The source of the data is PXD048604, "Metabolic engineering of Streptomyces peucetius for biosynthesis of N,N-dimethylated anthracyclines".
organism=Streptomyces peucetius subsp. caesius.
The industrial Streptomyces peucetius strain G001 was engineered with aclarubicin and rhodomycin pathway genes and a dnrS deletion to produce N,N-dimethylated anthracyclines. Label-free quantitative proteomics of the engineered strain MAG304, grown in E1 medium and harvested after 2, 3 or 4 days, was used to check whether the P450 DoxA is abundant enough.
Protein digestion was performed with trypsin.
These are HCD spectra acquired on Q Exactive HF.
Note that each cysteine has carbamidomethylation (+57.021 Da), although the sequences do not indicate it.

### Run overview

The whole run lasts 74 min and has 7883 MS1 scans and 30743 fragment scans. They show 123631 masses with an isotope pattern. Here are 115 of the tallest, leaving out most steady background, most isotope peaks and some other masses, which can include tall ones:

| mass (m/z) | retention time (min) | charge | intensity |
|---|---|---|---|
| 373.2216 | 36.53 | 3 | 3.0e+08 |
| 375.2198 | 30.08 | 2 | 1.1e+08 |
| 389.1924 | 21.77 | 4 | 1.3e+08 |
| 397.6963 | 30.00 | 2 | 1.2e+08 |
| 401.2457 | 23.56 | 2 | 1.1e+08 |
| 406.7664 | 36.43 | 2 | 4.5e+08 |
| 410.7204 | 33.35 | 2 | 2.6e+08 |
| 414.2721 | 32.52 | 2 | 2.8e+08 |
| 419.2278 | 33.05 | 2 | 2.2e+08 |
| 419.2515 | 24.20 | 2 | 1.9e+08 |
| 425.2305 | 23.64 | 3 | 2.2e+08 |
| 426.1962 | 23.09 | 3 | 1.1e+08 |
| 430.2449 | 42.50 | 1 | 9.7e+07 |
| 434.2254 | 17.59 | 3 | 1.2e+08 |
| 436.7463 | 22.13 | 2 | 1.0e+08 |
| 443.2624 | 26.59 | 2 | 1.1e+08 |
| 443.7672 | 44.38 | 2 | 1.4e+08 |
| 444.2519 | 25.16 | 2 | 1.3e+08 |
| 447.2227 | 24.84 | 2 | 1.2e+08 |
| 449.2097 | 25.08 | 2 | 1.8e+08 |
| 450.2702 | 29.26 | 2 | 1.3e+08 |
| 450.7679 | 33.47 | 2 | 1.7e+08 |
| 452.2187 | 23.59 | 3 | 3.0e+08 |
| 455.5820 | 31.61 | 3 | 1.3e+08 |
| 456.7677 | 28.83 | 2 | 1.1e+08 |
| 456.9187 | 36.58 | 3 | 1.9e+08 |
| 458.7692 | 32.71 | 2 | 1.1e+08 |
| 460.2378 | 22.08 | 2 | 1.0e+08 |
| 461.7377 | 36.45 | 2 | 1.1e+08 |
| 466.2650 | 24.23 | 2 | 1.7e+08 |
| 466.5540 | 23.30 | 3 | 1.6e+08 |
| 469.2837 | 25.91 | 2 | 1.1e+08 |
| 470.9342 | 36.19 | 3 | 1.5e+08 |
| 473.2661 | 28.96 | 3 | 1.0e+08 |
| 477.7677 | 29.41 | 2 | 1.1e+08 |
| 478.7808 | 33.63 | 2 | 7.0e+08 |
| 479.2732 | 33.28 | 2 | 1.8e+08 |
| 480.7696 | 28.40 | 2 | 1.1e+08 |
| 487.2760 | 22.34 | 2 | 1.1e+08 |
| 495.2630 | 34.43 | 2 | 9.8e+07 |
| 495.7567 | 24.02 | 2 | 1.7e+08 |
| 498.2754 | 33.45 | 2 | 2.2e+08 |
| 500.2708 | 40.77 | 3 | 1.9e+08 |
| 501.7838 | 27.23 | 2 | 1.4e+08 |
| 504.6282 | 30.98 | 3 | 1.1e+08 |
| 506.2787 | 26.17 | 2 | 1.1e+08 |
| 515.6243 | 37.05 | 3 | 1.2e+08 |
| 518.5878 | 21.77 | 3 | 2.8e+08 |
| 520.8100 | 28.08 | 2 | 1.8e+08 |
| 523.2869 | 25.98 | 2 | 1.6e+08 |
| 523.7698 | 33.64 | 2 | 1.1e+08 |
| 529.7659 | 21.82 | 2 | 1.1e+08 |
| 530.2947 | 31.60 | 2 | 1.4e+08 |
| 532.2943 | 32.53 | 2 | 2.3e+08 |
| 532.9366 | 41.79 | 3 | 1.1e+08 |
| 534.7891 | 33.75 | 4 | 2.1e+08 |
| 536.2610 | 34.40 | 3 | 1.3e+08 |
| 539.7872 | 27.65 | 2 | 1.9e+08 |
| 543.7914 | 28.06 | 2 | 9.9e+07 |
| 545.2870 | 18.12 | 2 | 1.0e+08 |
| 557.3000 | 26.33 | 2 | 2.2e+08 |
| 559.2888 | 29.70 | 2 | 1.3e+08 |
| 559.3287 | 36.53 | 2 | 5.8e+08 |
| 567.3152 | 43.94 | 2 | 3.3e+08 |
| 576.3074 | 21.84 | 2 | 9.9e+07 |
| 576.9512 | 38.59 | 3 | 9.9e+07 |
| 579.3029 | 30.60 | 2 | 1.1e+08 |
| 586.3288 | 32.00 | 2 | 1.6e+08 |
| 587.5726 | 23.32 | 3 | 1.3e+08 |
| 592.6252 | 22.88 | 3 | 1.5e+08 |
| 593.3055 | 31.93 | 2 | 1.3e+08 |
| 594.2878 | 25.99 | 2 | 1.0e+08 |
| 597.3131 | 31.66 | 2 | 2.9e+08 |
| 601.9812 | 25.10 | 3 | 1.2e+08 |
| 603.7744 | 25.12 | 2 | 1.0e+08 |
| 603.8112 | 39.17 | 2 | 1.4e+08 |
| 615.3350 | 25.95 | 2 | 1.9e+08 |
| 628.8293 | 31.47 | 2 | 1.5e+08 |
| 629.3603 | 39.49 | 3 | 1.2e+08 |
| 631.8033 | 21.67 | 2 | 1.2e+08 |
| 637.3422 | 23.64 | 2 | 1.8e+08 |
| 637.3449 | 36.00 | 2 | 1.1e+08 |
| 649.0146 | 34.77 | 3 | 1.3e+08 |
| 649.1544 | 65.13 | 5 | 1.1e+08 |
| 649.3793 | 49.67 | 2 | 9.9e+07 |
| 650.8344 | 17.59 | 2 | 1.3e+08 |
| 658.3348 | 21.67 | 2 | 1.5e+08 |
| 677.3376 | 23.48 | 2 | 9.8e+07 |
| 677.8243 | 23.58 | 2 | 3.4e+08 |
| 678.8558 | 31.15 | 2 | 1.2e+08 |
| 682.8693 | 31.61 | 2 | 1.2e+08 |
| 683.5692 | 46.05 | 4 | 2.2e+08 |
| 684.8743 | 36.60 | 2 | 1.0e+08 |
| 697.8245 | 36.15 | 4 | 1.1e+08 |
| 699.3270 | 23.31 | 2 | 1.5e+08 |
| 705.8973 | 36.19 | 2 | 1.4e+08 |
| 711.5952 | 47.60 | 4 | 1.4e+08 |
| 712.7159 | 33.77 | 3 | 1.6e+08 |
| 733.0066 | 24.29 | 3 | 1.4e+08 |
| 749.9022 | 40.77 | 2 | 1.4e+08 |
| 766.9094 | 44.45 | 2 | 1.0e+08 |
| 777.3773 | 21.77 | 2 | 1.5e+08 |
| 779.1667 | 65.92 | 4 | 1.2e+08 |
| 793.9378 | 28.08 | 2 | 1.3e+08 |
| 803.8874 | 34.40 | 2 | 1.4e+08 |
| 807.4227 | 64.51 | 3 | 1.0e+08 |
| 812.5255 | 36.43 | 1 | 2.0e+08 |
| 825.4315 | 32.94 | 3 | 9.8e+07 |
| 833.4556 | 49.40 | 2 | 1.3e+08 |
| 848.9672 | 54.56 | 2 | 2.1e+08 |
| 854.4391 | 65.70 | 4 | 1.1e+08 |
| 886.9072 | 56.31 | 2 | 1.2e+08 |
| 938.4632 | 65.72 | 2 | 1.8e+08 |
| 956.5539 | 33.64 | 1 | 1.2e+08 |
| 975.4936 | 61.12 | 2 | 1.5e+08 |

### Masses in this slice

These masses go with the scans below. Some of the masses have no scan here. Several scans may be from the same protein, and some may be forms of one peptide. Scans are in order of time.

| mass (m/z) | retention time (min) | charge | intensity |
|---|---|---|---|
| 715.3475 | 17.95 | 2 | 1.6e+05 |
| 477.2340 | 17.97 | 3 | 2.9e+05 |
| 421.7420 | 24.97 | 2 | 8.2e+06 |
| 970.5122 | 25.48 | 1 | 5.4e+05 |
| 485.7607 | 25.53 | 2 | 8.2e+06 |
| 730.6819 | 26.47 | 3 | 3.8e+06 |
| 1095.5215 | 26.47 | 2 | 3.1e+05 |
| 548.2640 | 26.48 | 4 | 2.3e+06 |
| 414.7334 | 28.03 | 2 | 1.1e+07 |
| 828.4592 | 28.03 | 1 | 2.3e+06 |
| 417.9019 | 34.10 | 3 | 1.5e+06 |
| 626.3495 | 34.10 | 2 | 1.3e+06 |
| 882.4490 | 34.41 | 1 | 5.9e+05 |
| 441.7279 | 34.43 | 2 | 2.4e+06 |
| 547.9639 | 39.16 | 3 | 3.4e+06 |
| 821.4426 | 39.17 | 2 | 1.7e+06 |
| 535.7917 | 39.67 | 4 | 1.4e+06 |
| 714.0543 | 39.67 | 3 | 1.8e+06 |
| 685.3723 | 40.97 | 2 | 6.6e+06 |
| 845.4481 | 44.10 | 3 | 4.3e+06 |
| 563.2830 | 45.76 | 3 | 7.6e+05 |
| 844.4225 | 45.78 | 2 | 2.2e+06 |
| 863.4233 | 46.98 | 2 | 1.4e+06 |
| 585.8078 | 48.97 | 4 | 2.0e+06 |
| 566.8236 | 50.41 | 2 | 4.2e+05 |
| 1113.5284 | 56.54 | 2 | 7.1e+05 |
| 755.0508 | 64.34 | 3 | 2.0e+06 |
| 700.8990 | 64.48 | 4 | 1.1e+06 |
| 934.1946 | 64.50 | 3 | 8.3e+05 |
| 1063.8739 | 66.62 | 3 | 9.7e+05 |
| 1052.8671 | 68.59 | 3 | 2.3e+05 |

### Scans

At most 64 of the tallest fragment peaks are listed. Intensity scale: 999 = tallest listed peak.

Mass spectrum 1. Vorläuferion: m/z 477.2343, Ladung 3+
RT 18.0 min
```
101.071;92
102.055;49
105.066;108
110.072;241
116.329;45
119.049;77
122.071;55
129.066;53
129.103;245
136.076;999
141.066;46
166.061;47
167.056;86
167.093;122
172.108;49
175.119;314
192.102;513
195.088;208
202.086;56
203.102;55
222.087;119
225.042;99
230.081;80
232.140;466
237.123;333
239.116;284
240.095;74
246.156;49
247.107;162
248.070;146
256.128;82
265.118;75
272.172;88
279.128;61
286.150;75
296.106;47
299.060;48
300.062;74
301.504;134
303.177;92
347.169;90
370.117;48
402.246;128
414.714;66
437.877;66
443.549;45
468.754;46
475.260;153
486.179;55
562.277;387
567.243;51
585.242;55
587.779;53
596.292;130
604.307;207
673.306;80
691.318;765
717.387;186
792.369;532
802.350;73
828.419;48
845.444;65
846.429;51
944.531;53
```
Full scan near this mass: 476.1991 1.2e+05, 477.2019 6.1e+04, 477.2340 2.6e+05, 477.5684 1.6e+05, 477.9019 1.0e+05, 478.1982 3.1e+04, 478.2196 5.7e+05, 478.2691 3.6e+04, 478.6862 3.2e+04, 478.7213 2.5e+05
Possible identities:
* THSCVQLEKDGR (confidence 0.99)
Assignments:
  175.119 y1
  232.140 y2
  347.169 y3
  475.260 y4
  604.307 y5
  717.387 y6
  845.444 y7
  944.531 y8
  596.292 y10(2+)
  443.549 y11(3+)
  239.116 b2
  486.179 b4
  585.242 b5
  828.419 y7-NH3
  414.714 y7-NH3(2+)
  587.779 y10-NH3(2+)
  567.243 b5-H2O
  101.071 immonium Q
  102.055 immonium E
  110.072 immonium H

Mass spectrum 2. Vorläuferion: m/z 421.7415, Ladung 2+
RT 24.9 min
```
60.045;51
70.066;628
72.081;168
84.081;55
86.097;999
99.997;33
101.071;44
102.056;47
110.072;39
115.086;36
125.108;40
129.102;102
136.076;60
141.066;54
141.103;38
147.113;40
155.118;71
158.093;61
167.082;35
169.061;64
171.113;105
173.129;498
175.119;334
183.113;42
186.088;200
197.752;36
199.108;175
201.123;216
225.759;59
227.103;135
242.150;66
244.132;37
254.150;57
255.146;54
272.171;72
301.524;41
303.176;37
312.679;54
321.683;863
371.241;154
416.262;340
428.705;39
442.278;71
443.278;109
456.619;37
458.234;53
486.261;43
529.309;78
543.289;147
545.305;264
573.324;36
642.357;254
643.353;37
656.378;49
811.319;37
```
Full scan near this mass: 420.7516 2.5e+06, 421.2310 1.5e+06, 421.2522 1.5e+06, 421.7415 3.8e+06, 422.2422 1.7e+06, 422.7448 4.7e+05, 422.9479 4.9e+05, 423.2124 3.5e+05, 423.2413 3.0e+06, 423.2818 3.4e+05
Possible identities:
* LSPELQR (confidence 0.75)
Assignments:
  175.119 y1
  303.176 y2
  416.262 y3
  545.305 y4
  642.357 y5
  321.683 y5(2+)
  201.123 b2
  158.093 y1-NH3
  312.679 y5-H2O(2+)
  183.113 b2-H2O
  173.129 a2
  199.108 internal-PE-CO
  227.103 internal-PE
  242.150 internal-LQ
  60.045 immonium S
  70.066 immonium P
  86.097 immonium L/I
  101.071 immonium Q
  102.056 immonium E

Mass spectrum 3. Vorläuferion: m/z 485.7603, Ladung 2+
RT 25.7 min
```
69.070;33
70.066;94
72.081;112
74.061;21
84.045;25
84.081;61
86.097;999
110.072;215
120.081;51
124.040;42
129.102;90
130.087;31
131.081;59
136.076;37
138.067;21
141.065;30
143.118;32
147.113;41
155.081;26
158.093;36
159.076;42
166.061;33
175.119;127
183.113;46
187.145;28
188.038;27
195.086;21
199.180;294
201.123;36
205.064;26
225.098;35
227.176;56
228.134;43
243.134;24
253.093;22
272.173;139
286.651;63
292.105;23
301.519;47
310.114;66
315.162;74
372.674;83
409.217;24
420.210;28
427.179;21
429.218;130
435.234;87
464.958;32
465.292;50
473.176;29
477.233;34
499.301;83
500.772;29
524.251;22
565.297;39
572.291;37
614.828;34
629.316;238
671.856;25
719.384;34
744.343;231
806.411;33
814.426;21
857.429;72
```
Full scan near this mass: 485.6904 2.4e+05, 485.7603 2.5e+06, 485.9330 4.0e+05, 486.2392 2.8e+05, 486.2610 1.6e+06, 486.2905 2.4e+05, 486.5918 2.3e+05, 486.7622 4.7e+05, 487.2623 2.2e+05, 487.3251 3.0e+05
Possible identities:
* ILDGHYPR (confidence 0.99)
Assignments:
  175.119 y1
  272.173 y2
  435.234 y3
  572.291 y4
  286.651 y4(2+)
  629.316 y5
  315.162 y5(2+)
  744.343 y6
  372.674 y6(2+)
  857.429 y7
  429.218 y7(2+)
  227.176 b2
  158.093 y1-NH3
  420.210 y7-H2O(2+)
  199.180 a2
  195.086 internal-GH
  310.114 internal-DGH
  473.176 internal-DGHY
  70.066 immonium P
  86.097 immonium L/I
  110.072 immonium H
  136.076 immonium Y

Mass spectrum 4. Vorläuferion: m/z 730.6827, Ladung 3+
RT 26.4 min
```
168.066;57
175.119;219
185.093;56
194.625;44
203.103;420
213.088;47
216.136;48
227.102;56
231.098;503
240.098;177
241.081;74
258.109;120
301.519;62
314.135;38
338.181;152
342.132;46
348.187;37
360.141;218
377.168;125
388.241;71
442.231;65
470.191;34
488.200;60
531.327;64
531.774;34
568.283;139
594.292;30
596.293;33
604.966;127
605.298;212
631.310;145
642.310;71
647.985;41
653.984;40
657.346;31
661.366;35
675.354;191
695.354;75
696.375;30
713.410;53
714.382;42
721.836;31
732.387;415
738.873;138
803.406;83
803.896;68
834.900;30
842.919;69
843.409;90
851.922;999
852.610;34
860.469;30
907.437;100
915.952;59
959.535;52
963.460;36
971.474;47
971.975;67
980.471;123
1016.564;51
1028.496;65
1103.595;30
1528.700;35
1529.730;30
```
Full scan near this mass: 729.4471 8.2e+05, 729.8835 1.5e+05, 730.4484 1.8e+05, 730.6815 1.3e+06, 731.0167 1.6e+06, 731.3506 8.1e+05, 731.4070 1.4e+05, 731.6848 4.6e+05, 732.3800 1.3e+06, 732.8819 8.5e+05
Possible identities:
* TEEQPESKAETAVDSAEGRR (confidence 0.99)
Assignments:
  175.119 y1
  388.241 y3
  194.625 y3(2+)
  675.354 y6
  338.181 y6(2+)
  631.310 y12(2+)
  695.354 y13(2+)
  738.873 y14(2+)
  851.922 y16(2+)
  915.952 y17(2+)
  980.471 y18(2+)
  653.984 y18(3+)
  231.098 b2
  360.141 b3
  488.200 b4
  657.346 y6-H2O
  842.919 y16-H2O(2+)
  843.409 y16-NH3(2+)
  907.437 y17-NH3(2+)
  971.474 y18-H2O(2+)
  213.088 b2-H2O
  342.132 b3-H2O
  470.191 b4-H2O
  203.103 a2
  216.136 internal-SK
  227.102 internal-PE
  240.098 internal-EQ-H2O
  258.109 internal-EQ
  314.135 internal-PES
  442.231 internal-PESK
  642.310 internal-PESKAE
  971.975 y18-H2O(2+) 13C

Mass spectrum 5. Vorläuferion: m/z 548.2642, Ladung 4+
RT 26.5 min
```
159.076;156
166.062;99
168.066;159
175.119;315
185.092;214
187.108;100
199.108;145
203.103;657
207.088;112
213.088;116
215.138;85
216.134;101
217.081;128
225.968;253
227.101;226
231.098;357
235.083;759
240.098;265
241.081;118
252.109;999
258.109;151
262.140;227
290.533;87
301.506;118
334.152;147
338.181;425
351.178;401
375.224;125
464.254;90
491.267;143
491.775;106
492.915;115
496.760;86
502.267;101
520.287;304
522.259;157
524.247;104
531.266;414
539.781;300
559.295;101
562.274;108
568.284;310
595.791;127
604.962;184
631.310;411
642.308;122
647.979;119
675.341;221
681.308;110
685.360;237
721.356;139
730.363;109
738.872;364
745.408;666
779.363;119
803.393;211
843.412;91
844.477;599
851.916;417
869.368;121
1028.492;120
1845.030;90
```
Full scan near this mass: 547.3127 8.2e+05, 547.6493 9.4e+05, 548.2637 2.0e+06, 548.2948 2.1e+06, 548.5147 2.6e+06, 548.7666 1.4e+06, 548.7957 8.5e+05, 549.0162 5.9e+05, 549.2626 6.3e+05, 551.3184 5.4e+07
The same neutral mass as scan 4, at another charge and at about the same time. Shared peaks include scan 4's b2, y1, y6, y6(2+), y12(2+), y14(2+) and y16(2+).
Possible identities:
* TEEQPESKAETAVDSAEGRR (confidence 0.90)
Assignments:
  175.119 y1
  675.341 y6
  338.181 y6(2+)
  531.266 y10(2+)
  595.791 y11(2+)
  631.310 y12(2+)
  738.872 y14(2+)
  492.915 y14(3+)
  803.393 y15(2+)
  851.916 y16(2+)
  568.284 y16(3+)
  231.098 b2
  522.259 y10-H2O(2+)
  730.363 y14-NH3(2+)
  843.412 y16-NH3(2+)
  213.088 b2-H2O
  203.103 a2
  240.098 internal-AEG-H2O
  258.109 internal-AEG
  642.308 internal-PESKAE
Another precursor seems to contribute: NHVLEQLDK, 2+, precursor 548.30. Ions: b2 252.109, y2 262.140, b3 351.178, y3 375.224, y6 745.408, y7 844.477

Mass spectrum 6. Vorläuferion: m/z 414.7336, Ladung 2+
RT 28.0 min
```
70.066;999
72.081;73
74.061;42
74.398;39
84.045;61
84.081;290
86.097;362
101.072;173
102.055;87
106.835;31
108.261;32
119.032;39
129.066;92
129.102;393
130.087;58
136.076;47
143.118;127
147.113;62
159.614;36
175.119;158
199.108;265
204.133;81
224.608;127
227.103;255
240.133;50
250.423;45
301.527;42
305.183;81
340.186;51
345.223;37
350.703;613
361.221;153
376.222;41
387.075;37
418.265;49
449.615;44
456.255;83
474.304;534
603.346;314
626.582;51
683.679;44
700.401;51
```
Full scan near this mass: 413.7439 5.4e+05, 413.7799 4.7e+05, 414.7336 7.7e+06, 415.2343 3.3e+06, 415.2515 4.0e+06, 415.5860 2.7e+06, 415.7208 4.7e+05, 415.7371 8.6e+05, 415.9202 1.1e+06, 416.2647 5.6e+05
Possible identities:
* GAPELSVR (confidence 0.99)
Assignments:
  175.119 y1
  361.221 y3
  474.304 y4
  603.346 y5
  700.401 y6
  350.703 y6(2+)
  129.066 b2
  101.072 a2
  199.108 internal-PE-CO
  227.103 internal-PE
  340.186 internal-PEL
  70.066 immonium P
  72.081 immonium V
  84.045 immonium E-H2O
  86.097 immonium L/I
  102.055 immonium E

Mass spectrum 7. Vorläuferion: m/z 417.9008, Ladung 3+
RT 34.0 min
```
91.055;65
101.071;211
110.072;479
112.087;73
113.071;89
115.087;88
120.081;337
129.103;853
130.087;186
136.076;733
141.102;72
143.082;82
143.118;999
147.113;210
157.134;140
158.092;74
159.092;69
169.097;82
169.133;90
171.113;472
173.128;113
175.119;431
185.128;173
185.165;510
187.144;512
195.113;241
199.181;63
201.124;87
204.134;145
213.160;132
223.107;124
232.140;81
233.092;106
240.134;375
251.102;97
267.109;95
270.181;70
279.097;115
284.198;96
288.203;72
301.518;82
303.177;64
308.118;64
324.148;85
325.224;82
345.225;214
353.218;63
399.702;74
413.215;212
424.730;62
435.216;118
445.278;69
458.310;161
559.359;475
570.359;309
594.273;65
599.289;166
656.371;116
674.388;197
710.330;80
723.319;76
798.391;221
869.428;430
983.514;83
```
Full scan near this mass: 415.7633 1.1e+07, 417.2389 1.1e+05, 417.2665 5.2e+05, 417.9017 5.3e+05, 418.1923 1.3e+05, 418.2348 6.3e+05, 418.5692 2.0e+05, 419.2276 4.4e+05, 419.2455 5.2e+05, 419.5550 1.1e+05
Possible identities:
* VAVIAAQWHEK (confidence 0.99)
Assignments:
  147.113 y1
  413.215 y3
  599.289 y4
  798.391 y6
  399.702 y6(2+)
  869.428 y7
  435.216 y7(2+)
  171.113 b2
  270.181 b3
  129.103 y1-H2O
  130.087 y1-NH3
  710.330 y5-NH3
  143.118 a2
  284.198 internal-AVI
  101.071 immonium Q
  110.072 immonium H
  159.092 immonium W

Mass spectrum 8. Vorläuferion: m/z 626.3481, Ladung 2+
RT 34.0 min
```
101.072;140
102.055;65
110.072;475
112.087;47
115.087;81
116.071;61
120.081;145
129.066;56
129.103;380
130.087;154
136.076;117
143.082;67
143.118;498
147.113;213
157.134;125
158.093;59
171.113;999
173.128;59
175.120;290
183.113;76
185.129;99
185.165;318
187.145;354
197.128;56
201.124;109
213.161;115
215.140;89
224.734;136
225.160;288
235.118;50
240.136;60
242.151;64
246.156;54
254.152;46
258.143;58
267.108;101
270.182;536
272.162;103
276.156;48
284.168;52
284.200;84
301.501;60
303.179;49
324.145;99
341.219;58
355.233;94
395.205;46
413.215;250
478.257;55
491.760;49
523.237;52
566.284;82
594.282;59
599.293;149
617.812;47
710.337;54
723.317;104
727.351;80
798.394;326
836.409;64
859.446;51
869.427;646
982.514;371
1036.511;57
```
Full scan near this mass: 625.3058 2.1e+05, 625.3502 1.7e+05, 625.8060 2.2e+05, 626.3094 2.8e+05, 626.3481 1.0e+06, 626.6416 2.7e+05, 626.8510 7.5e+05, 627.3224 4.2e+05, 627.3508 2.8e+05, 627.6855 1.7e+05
Same neutral mass as scan 7, in a different charge state and at about the same time. Recurring here: that scan's b2, b3, y1, y3, y4, y6 and y7.
Possible identities:
* VAVIAAQWHEK (confidence 0.99)
Assignments:
  147.113 y1
  276.156 y2
  413.215 y3
  599.293 y4
  727.351 y5
  798.394 y6
  869.427 y7
  982.514 y8
  491.760 y8(2+)
  171.113 b2
  270.182 b3
  129.103 y1-H2O
  130.087 y1-NH3
  258.143 y2-H2O
  395.205 y3-H2O
  143.118 a2
  115.087 internal-AA-CO
  143.082 internal-AA
  157.134 internal-IA-CO
  185.129 internal-IA
  185.165 internal-VI-CO
  213.161 internal-VI
  267.108 internal-HE
  284.200 internal-AVI
  324.145 internal-WH
  355.233 internal-AVIA
  101.072 immonium Q
  102.055 immonium E
  110.072 immonium H

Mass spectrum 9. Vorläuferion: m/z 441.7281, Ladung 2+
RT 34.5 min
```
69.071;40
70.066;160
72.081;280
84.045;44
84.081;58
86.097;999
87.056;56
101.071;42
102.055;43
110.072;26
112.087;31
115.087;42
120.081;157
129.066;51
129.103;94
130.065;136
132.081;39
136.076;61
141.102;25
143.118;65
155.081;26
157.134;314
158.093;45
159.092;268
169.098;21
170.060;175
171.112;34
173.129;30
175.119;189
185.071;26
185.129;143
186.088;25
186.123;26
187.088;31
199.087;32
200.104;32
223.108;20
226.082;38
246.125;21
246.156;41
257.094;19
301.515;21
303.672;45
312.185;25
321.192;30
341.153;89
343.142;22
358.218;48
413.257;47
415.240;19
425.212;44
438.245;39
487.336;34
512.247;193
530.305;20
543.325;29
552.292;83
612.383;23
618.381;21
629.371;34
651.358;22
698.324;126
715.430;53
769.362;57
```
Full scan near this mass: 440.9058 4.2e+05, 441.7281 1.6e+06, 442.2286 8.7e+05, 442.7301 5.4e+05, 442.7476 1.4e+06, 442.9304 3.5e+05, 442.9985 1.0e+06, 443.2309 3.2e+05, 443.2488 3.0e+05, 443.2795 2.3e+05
Possible identities:
* IAWSSYR (confidence 0.99)
Assignments:
  175.119 y1
  425.212 y3
  512.247 y4
  698.324 y5
  769.362 y6
  185.129 b2
  158.093 y1-NH3
  341.153 y5-NH3(2+)
  157.134 a2
  86.097 immonium L/I
  112.087 immonium R-NH3
  136.076 immonium Y
  159.092 immonium W

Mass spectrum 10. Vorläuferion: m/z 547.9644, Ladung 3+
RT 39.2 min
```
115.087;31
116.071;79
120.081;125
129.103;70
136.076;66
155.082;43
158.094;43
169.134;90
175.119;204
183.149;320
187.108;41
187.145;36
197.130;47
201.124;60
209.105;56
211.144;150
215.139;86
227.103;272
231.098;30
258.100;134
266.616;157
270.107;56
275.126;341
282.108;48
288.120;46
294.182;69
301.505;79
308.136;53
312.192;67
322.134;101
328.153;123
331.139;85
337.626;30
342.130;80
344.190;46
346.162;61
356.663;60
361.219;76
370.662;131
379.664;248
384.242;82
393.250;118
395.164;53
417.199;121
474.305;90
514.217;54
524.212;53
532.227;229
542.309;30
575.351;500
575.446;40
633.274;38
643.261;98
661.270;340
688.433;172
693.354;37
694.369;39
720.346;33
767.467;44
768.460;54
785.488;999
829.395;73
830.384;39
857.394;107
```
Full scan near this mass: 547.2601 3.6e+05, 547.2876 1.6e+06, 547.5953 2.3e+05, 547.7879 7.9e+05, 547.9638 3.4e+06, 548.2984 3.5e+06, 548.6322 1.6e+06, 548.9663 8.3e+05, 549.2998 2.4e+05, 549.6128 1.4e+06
Possible identities:
* HHAADEPVPLTLSVR (confidence 0.99)
Assignments:
  175.119 y1
  361.219 y3
  474.305 y4
  575.351 y5
  688.433 y6
  785.488 y7
  393.250 y7(2+)
  275.126 b2
  346.162 b3
  417.199 b4
  209.105 b4(2+)
  532.227 b5
  266.616 b5(2+)
  661.270 b6
  331.139 b6(2+)
  379.664 b7(2+)
  857.394 b8
  158.094 y1-NH3
  344.190 y3-NH3
  768.460 y7-NH3
  384.242 y7-H2O(2+)
  328.153 b3-H2O
  514.217 b5-H2O
  643.261 b6-H2O
  322.134 b6-H2O(2+)
  370.662 b7-H2O(2+)
  633.274 a6
  829.395 a8
  169.134 internal-PV-CO
  183.149 internal-PL-CO
  187.108 internal-SV
  187.145 internal-LT-CO
  197.130 internal-PV
  201.124 internal-LS
  211.144 internal-PL
  215.139 internal-LT
  227.103 internal-EP
  294.182 internal-PVP
  312.192 internal-PLT
  342.130 internal-DEP

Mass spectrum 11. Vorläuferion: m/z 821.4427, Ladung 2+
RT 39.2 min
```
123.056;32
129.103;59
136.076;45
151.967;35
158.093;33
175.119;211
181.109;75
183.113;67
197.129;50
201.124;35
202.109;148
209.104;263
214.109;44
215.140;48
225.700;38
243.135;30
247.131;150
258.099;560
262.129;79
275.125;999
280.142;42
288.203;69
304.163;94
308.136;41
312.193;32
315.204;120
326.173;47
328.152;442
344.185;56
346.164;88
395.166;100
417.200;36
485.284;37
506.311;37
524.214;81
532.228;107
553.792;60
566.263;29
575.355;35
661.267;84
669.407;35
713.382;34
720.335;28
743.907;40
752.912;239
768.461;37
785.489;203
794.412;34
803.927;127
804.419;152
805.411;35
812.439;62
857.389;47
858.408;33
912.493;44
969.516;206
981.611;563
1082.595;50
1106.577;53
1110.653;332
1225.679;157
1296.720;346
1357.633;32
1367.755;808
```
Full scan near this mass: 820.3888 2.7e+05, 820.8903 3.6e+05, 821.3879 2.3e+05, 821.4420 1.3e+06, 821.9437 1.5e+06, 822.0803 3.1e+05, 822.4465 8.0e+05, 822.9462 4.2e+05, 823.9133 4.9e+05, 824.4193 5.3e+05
The same neutral mass as scan 10, in a different charge state and at about the same time. Shared peaks include scan 10's b3, b4, b5, b6, b8, y1, y5 and y7.
Possible identities:
* HHAADEPVPLTLSVR (confidence 0.99)
Assignments:
  175.119 y1
  575.355 y5
  785.489 y7
  981.611 y9
  1110.653 y10
  1225.679 y11
  1296.720 y12
  1367.755 y13
  752.912 y14(2+)
  275.125 b2
  346.164 b3
  417.200 b4
  532.228 b5
  661.267 b6
  857.389 b8
  158.093 y1-NH3
  768.461 y7-NH3
  743.907 y14-H2O(2+)
  328.152 b3-H2O
  247.131 a2
  812.439 precursor-H2O(2+)
  181.109 internal-HA-CO
  183.113 internal-LS-H2O
  197.129 internal-PV
  201.124 internal-LS
  209.104 internal-HA
  215.140 internal-LT
  280.142 internal-HAA
  312.193 internal-PLT
  326.173 internal-EPV
  395.166 internal-HAAD

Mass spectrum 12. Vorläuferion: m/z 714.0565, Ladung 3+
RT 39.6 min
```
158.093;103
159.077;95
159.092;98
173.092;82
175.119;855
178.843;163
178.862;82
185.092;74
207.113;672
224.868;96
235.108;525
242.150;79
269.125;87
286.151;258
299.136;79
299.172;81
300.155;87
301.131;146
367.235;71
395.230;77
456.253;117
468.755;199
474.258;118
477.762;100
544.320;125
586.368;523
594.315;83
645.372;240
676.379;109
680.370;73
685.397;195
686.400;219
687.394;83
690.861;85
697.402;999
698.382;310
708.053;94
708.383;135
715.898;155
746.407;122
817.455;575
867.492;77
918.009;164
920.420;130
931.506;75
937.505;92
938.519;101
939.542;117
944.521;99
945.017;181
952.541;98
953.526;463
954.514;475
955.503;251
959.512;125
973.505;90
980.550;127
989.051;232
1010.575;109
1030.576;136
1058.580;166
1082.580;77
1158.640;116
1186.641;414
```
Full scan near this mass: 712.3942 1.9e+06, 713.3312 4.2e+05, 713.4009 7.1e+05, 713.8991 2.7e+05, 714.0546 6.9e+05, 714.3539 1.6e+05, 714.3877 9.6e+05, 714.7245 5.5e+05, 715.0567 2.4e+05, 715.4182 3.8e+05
Possible identities:
* YAATLRPWVQHTATNAALR (confidence 0.99)
Assignments:
  175.119 y1
  544.320 y5
  645.372 y6
  817.455 y8
  954.514 y9
  477.762 y9(2+)
  1082.580 y10
  867.492 y15(2+)
  918.009 y16(2+)
  953.526 y17(2+)
  989.051 y18(2+)
  235.108 b2
  676.379 b6
  959.512 b8
  1058.580 b9
  1186.641 b10
  158.093 y1-NH3
  468.755 y9-H2O(2+)
  944.521 y17-H2O(2+)
  945.017 y17-NH3(2+)
  207.113 a2
  1158.640 a10
  708.053 precursor-H2O(3+)
  708.383 precursor-NH3(3+)
  173.092 internal-AT
  159.092 immonium W

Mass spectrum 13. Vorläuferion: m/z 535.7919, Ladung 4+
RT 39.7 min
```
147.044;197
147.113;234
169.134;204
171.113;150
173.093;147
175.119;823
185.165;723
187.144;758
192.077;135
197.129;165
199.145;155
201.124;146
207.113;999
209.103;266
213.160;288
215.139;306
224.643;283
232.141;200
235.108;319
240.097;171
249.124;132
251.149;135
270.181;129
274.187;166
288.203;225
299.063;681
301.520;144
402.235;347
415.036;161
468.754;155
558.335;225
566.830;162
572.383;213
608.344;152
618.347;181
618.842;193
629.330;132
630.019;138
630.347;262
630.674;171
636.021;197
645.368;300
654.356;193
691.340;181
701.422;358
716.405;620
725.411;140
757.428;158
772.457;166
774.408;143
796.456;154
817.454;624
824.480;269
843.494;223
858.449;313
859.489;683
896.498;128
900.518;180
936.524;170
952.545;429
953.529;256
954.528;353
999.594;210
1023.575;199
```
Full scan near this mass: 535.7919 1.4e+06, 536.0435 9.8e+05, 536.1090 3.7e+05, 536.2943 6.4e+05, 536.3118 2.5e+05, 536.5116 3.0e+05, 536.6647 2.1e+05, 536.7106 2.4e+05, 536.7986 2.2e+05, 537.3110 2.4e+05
Same neutral mass as scan 12, in a different charge state and at about the same time. The peaks in common include scan 12's b2, y1, y6, y8 and y17(2+).
Possible identities:
* YAATLRPWVQHTATNAALR (confidence 0.90)
Assignments:
  175.119 y1
  288.203 y2
  645.368 y6
  716.405 y7
  817.454 y8
  953.529 y17(2+)
  636.021 y17(3+)
  235.108 b2
  468.754 y9-H2O(2+)
  207.113 a2

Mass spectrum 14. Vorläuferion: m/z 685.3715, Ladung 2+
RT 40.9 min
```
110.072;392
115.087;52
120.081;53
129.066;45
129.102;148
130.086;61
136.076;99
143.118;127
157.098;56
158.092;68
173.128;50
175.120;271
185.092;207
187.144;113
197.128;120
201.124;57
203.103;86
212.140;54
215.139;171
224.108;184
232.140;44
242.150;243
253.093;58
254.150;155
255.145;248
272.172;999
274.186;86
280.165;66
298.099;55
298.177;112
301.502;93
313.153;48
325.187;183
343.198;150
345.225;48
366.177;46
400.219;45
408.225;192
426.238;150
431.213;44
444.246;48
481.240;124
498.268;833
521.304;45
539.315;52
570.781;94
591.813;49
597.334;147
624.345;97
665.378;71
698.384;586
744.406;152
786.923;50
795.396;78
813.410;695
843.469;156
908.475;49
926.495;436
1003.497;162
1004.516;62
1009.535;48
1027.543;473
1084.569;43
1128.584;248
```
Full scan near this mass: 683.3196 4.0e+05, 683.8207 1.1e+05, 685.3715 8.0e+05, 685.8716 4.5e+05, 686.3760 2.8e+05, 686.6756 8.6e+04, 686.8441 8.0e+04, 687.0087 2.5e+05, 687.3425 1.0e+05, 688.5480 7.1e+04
Possible identities: no confident match

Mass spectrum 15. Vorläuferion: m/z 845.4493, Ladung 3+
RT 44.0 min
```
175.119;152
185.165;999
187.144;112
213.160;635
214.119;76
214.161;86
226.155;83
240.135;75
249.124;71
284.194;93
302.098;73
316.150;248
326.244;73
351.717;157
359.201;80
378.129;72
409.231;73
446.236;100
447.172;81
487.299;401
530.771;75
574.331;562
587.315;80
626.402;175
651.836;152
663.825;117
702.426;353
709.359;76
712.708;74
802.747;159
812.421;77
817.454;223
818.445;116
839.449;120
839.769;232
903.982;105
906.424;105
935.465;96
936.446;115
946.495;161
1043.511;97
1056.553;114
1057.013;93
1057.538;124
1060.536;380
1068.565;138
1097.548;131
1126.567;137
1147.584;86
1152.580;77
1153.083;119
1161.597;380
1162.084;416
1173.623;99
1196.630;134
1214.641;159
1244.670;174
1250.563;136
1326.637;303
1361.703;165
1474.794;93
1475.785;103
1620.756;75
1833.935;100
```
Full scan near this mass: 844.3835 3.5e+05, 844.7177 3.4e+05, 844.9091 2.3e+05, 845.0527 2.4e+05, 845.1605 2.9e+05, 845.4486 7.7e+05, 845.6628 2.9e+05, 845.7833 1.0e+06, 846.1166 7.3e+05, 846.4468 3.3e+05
Possible identities: not identified

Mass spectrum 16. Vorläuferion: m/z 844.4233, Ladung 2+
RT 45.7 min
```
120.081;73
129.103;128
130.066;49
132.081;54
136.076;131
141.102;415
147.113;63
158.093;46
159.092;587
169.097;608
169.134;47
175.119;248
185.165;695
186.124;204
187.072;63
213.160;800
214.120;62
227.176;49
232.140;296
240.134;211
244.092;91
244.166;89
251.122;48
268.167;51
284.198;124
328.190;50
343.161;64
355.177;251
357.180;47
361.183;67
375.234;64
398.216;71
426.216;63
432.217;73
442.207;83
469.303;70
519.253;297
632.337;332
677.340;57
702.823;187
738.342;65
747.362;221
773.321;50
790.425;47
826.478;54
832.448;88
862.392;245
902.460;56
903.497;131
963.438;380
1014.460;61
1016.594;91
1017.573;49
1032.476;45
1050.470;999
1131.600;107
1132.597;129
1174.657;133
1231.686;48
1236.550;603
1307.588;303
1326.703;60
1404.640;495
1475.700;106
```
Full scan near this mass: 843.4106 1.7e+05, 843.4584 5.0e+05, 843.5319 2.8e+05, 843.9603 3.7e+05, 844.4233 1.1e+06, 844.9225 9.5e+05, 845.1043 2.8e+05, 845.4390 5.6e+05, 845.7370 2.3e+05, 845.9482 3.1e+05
Possible identities:
* VLAPAWSTDDISAEGR (confidence 0.99)
Assignments:
  175.119 y1
  232.140 y2
  361.183 y3
  432.217 y4
  519.253 y5
  632.337 y6
  747.362 y7
  862.392 y8
  963.438 y9
  1050.470 y10
  1236.550 y11
  1307.588 y12
  1404.640 y13
  702.823 y13(2+)
  738.342 y14(2+)
  213.160 b2
  284.198 b3
  158.093 y1-NH3
  185.165 a2
  141.102 internal-AP-CO
  169.097 internal-AP
  187.072 internal-EG
  240.134 internal-APA
  355.177 internal-PAW
  426.216 internal-APAW
  442.207 internal-PAWS
  159.092 immonium W

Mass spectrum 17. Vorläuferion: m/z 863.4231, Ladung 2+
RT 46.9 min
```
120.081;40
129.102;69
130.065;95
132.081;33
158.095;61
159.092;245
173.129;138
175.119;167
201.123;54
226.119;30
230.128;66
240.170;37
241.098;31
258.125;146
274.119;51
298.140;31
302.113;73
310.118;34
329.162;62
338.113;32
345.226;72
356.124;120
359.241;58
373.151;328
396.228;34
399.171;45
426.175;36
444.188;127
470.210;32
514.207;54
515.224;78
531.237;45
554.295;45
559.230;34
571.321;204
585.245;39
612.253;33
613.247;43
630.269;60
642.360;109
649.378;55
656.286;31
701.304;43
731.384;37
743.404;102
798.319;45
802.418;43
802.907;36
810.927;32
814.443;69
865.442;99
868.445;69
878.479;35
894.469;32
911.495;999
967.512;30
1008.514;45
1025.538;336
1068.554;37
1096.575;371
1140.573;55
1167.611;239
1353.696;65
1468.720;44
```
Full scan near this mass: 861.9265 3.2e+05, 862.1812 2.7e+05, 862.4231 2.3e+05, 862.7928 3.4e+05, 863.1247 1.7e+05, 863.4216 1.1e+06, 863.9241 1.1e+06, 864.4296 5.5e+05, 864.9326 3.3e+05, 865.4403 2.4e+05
Possible identities:
* WADWAANPATAPEAVR (confidence 0.99)
Assignments:
  175.119 y1
  345.226 y3
  571.321 y5
  642.360 y6
  743.404 y7
  814.443 y8
  911.495 y9
  1025.538 y10
  1096.575 y11
  1167.611 y12
  1353.696 y13
  1468.720 y14
  258.125 b2
  373.151 b3
  559.230 b4
  630.269 b5
  701.304 b6
  158.095 y1-NH3
  554.295 y5-NH3
  894.469 y9-NH3
  1008.514 y10-NH3
  612.253 b5-H2O
  798.319 b7-NH3
  230.128 a2
  531.237 a4
  274.119 internal-DW-CO
  298.140 internal-APE
  302.113 internal-DW
  329.162 internal-WAA
  444.188 internal-ADWA
  159.092 immonium W

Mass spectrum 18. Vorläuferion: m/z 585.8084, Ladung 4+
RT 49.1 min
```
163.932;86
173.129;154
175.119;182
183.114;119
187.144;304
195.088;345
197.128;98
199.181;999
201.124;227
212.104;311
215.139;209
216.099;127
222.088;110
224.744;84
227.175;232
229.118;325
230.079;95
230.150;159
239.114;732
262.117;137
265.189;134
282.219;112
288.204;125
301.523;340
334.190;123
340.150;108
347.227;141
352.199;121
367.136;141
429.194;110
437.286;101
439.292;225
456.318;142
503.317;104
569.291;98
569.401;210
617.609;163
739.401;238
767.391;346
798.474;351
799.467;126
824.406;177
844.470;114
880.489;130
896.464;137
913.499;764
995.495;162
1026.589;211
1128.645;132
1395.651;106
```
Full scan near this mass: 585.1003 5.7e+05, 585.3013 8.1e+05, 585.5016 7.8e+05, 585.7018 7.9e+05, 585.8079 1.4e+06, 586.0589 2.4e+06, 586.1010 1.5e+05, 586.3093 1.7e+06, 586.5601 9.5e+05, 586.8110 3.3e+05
Possible identities: no peptide assigned

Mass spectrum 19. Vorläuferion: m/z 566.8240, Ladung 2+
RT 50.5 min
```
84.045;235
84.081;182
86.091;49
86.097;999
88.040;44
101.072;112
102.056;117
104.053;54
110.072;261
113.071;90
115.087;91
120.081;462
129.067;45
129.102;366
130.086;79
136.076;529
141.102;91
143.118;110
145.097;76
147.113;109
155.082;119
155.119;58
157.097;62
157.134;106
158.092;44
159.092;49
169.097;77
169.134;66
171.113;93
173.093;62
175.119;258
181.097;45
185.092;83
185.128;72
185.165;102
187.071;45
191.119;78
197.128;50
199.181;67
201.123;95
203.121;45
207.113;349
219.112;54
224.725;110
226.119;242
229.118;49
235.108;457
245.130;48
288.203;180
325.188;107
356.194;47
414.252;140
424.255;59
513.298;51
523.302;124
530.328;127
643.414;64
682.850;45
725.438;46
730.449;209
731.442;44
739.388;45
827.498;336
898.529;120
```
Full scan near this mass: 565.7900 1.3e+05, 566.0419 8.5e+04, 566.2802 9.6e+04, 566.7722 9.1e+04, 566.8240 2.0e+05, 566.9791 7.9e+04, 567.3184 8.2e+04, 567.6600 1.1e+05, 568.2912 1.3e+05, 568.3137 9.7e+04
Possible identities:
* YAAPSLLEIR (confidence 0.99)
Assignments:
  175.119 y1
  288.203 y2
  530.328 y4
  643.414 y5
  730.449 y6
  827.498 y7
  414.252 y7(2+)
  898.529 y8
  235.108 b2
  158.092 y1-NH3
  513.298 y4-NH3
  207.113 a2
  141.102 internal-AP-CO
  157.097 internal-PS-CO
  169.097 internal-AP
  185.092 internal-PS
  201.123 internal-SL
  84.045 immonium E-H2O
  86.097 immonium L/I
  102.056 immonium E
  136.076 immonium Y

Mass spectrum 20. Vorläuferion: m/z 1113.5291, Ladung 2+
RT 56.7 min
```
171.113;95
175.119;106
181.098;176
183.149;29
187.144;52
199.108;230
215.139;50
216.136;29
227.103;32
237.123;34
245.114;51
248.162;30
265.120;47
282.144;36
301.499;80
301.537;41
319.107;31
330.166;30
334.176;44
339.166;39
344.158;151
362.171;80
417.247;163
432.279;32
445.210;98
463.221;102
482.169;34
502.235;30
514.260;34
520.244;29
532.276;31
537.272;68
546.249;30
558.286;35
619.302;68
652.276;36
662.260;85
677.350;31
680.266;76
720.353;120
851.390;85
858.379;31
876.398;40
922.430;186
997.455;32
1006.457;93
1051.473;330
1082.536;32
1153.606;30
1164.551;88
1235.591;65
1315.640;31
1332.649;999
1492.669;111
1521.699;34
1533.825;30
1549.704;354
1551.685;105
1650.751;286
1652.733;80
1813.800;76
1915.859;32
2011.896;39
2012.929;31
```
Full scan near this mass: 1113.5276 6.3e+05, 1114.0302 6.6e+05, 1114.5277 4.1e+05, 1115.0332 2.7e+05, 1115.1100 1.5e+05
Possible identities:
* LTPTYTGCPAIEAMTSDIER (confidence 0.99)
Assignments:
  175.119 y1
  417.247 y3
  532.276 y4
  619.302 y5
  720.353 y6
  851.390 y7
  922.430 y8
  1051.473 y9
  1164.551 y10
  1235.591 y11
  1332.649 y12
  1492.669 y13
  1549.704 y14
  1650.751 y15
  1813.800 y16
  2011.896 y18
  1006.457 y18(2+)
  215.139 b2
  677.350 b6
  514.260 y4-H2O
  1315.640 y12-NH3
  997.455 y18-H2O(2+)
  558.286 b5-H2O
  876.398 b8-H2O
  187.144 a2
  171.113 internal-TP-CO
  181.098 internal-TP-H2O
  199.108 internal-TP
  237.123 internal-TY-CO
  265.120 internal-TY
  319.107 internal-TGC
  344.158 internal-PTY-H2O
  362.171 internal-PTY
  445.210 internal-IEAM
  463.221 internal-TPTY
  482.169 internal-YTGC
  520.244 internal-PTYTG
  680.266 internal-PTYTGC

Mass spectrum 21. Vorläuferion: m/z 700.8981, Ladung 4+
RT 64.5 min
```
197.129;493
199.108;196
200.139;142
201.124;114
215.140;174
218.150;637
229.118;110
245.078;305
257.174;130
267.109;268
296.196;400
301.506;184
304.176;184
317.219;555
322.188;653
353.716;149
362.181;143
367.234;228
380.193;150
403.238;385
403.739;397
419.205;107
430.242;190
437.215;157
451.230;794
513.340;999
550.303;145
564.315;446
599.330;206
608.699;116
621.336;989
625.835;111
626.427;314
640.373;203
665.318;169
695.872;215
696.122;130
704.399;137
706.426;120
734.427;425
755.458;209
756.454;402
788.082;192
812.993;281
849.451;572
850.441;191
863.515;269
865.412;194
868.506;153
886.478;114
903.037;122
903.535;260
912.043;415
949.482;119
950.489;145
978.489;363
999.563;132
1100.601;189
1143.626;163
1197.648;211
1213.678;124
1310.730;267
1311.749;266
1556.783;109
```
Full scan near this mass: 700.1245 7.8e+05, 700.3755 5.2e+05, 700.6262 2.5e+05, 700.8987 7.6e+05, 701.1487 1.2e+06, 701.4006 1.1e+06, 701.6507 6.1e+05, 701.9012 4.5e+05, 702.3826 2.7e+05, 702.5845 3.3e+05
Possible identities:
* ALHELGIDEPTLLRVPGSFELPVVAK (confidence 0.99)
Assignments:
  218.150 y2
  317.219 y3
  513.340 y5
  257.174 y5(2+)
  626.427 y6
  756.454 y14(2+)
  812.993 y15(2+)
  863.515 y16(2+)
  912.043 y17(2+)
  322.188 b3
  451.230 b4
  564.315 b5
  621.336 b6
  734.427 b7
  849.451 b8
  978.489 b9
  200.139 y2-H2O
  201.124 y2-NH3
  903.037 y17-H2O(2+)
  903.535 y17-NH3(2+)
  304.176 b3-H2O
  706.426 a7
  950.489 a9
  197.129 internal-VP
  199.108 internal-PT
  215.140 internal-TL
  229.118 internal-ID
  245.078 internal-DE
  267.109 internal-HE
  296.196 internal-PVV
  362.181 internal-LHE-H2O
  367.234 internal-PVVA
  380.193 internal-LHE
  437.215 internal-HELG

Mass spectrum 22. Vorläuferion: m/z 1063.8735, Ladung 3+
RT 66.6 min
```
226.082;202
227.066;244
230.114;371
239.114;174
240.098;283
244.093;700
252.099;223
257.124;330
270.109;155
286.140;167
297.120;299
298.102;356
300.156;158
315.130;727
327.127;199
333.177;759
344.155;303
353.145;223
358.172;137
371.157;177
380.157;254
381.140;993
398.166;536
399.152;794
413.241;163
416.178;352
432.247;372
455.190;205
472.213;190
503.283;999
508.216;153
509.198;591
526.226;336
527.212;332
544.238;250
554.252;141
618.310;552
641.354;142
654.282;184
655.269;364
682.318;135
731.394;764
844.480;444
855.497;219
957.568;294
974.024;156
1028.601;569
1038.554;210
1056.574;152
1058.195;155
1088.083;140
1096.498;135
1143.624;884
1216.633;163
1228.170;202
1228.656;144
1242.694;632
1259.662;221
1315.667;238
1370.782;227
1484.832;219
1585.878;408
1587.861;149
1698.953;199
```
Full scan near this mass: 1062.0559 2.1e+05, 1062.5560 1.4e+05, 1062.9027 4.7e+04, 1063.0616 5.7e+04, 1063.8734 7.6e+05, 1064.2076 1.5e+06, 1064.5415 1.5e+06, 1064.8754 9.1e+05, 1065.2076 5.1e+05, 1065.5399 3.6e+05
Possible identities:
* QDATQQSQQVETM[+15.9949]ITNKVDALILDAVDAK (confidence 0.99)
Assignments:
  333.177 y3
  432.247 y4
  503.283 y5
  618.310 y6
  731.394 y7
  844.480 y8
  957.568 y9
  1028.601 y10
  1143.624 y11
  1242.694 y12
  1370.782 y13
  1484.832 y14
  1585.878 y15
  1698.953 y16
  974.024 y18(2+)
  1038.554 y19(2+)
  1088.083 y20(2+)
  1259.662 y23(2+)
  244.093 b2
  315.130 b3
  416.178 b4
  544.238 b5
  226.082 b2-H2O
  227.066 b2-NH3
  297.120 b3-H2O
  298.102 b3-NH3
  398.166 b4-H2O
  399.152 b4-NH3
  526.226 b5-H2O
  527.212 b5-NH3
  654.282 b6-H2O
  655.269 b6-NH3
  1096.498 b10-H2O
  1058.195 precursor-NH3(3+)
  230.114 internal-TQ
  257.124 internal-QQ
  286.140 internal-VDA
  300.156 internal-DAL
  344.155 internal-QQS
  358.172 internal-TQQ
  413.241 internal-DALI
  472.213 internal-QQSQ

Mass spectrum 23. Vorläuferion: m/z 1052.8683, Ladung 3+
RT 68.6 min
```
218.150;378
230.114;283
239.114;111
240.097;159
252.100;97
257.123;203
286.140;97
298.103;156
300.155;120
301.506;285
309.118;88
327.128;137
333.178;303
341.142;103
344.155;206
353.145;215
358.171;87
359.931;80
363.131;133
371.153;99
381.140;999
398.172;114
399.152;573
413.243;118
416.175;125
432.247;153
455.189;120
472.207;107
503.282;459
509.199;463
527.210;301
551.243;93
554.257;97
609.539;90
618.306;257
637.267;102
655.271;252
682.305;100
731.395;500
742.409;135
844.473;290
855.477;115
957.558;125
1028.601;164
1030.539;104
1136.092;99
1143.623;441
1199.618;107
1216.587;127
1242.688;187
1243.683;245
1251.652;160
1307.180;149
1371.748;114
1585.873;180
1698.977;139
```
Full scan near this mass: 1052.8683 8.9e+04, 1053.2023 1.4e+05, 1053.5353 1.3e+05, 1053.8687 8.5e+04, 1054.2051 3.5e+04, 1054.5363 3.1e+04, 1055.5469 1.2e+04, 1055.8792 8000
Relative to scan 22, the neutral mass is about 33.02 Da lighter. The peaks in common include that scan's y7, y8, y9, y10, y11, y12, y15 and y16.
Possible identities:
* [-17.0265]-QDATQQSQQVETMITNKVDALILDAVDAK (confidence 0.99)
Assignments:
  218.150 y2
  333.178 y3
  432.247 y4
  503.282 y5
  618.306 y6
  731.395 y7
  844.473 y8
  957.558 y9
  1028.601 y10
  1143.623 y11
  1242.688 y12
  1585.873 y15
  1698.977 y16
  1030.539 y19(2+)
  1251.652 y23(2+)
  298.103 b3
  399.152 b4
  527.210 b5
  655.271 b6
  1199.618 y22-NH3(2+)
  1307.180 y24-NH3(2+)
  381.140 b4-H2O
  509.199 b5-H2O
  637.267 b6-H2O
  371.153 a4
  230.114 internal-TQ
  257.123 internal-QQ
  286.140 internal-VDA
  300.155 internal-DAL
  344.155 internal-QQS
  358.171 internal-TQQ
  416.175 internal-DATQ
  1243.683 y12 13C

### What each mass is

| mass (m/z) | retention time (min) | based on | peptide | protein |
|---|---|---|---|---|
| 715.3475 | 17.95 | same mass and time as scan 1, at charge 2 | THSCVQLEKDGR | - |
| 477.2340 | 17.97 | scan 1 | THSCVQLEKDGR | - |
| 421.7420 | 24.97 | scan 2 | LSPELQR (uncertain) | - |
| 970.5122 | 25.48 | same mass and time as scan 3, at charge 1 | ILDGHYPR | - |
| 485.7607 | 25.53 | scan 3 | ILDGHYPR | - |
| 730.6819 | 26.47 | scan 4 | TEEQPESKAETAVDSAEGRR | - |
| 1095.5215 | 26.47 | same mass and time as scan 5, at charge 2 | TEEQPESKAETAVDSAEGRR | - |
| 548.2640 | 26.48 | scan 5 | TEEQPESKAETAVDSAEGRR | - |
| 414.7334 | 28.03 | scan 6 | GAPELSVR | ribH |
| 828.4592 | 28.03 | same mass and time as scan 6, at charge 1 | GAPELSVR | ribH |
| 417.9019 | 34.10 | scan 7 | VAVIAAQWHEK | ribH |
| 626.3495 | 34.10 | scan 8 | VAVIAAQWHEK | ribH |
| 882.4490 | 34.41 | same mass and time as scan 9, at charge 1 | IAWSSYR | - |
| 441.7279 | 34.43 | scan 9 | IAWSSYR | - |
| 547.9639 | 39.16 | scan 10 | HHAADEPVPLTLSVR | paaJ |
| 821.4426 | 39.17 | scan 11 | HHAADEPVPLTLSVR | paaJ |
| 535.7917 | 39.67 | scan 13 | YAATLRPWVQHTATNAALR | - |
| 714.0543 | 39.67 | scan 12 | YAATLRPWVQHTATNAALR | - |
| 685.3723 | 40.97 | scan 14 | unassigned | - |
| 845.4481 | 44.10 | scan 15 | unassigned | - |
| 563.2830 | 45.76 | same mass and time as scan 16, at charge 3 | VLAPAWSTDDISAEGR | paaJ |
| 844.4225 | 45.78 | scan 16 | VLAPAWSTDDISAEGR | paaJ |
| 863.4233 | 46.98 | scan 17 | WADWAANPATAPEAVR | - |
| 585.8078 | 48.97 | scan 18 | unassigned | - |
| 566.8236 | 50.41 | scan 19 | YAAPSLLEIR | - |
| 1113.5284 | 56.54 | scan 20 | LTPTYTGCPAIEAMTSDIER | paaJ |
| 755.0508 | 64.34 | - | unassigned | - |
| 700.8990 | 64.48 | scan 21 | ALHELGIDEPTLLRVPGSFELPVVAK | ribH |
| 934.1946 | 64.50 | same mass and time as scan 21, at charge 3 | ALHELGIDEPTLLRVPGSFELPVVAK | ribH |
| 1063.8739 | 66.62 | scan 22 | QDATQQSQQVETM[+15.9949]ITNKVDALILDAVDAK | - |
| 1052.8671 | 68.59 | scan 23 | [-17.0265]-QDATQQSQQVETMITNKVDALILDAVDAK | - |

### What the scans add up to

- Scans 6, 7, 8 and 21: 3 peptides of 6,7-dimethyl-8-ribityllumazine synthase (ribH, A0ABY6I2Q4). These scans cover residues 5-12, 19-29 and 41-66 of its 161 residues.
- Scans 10, 11, 16 and 20: 3 peptides of Phenylacetate-CoA oxygenase subunit PaaJ (paaJ, A0ABY6IIL8). These scans cover residues 43-62, 77-92 and 105-119 of its 158 residues.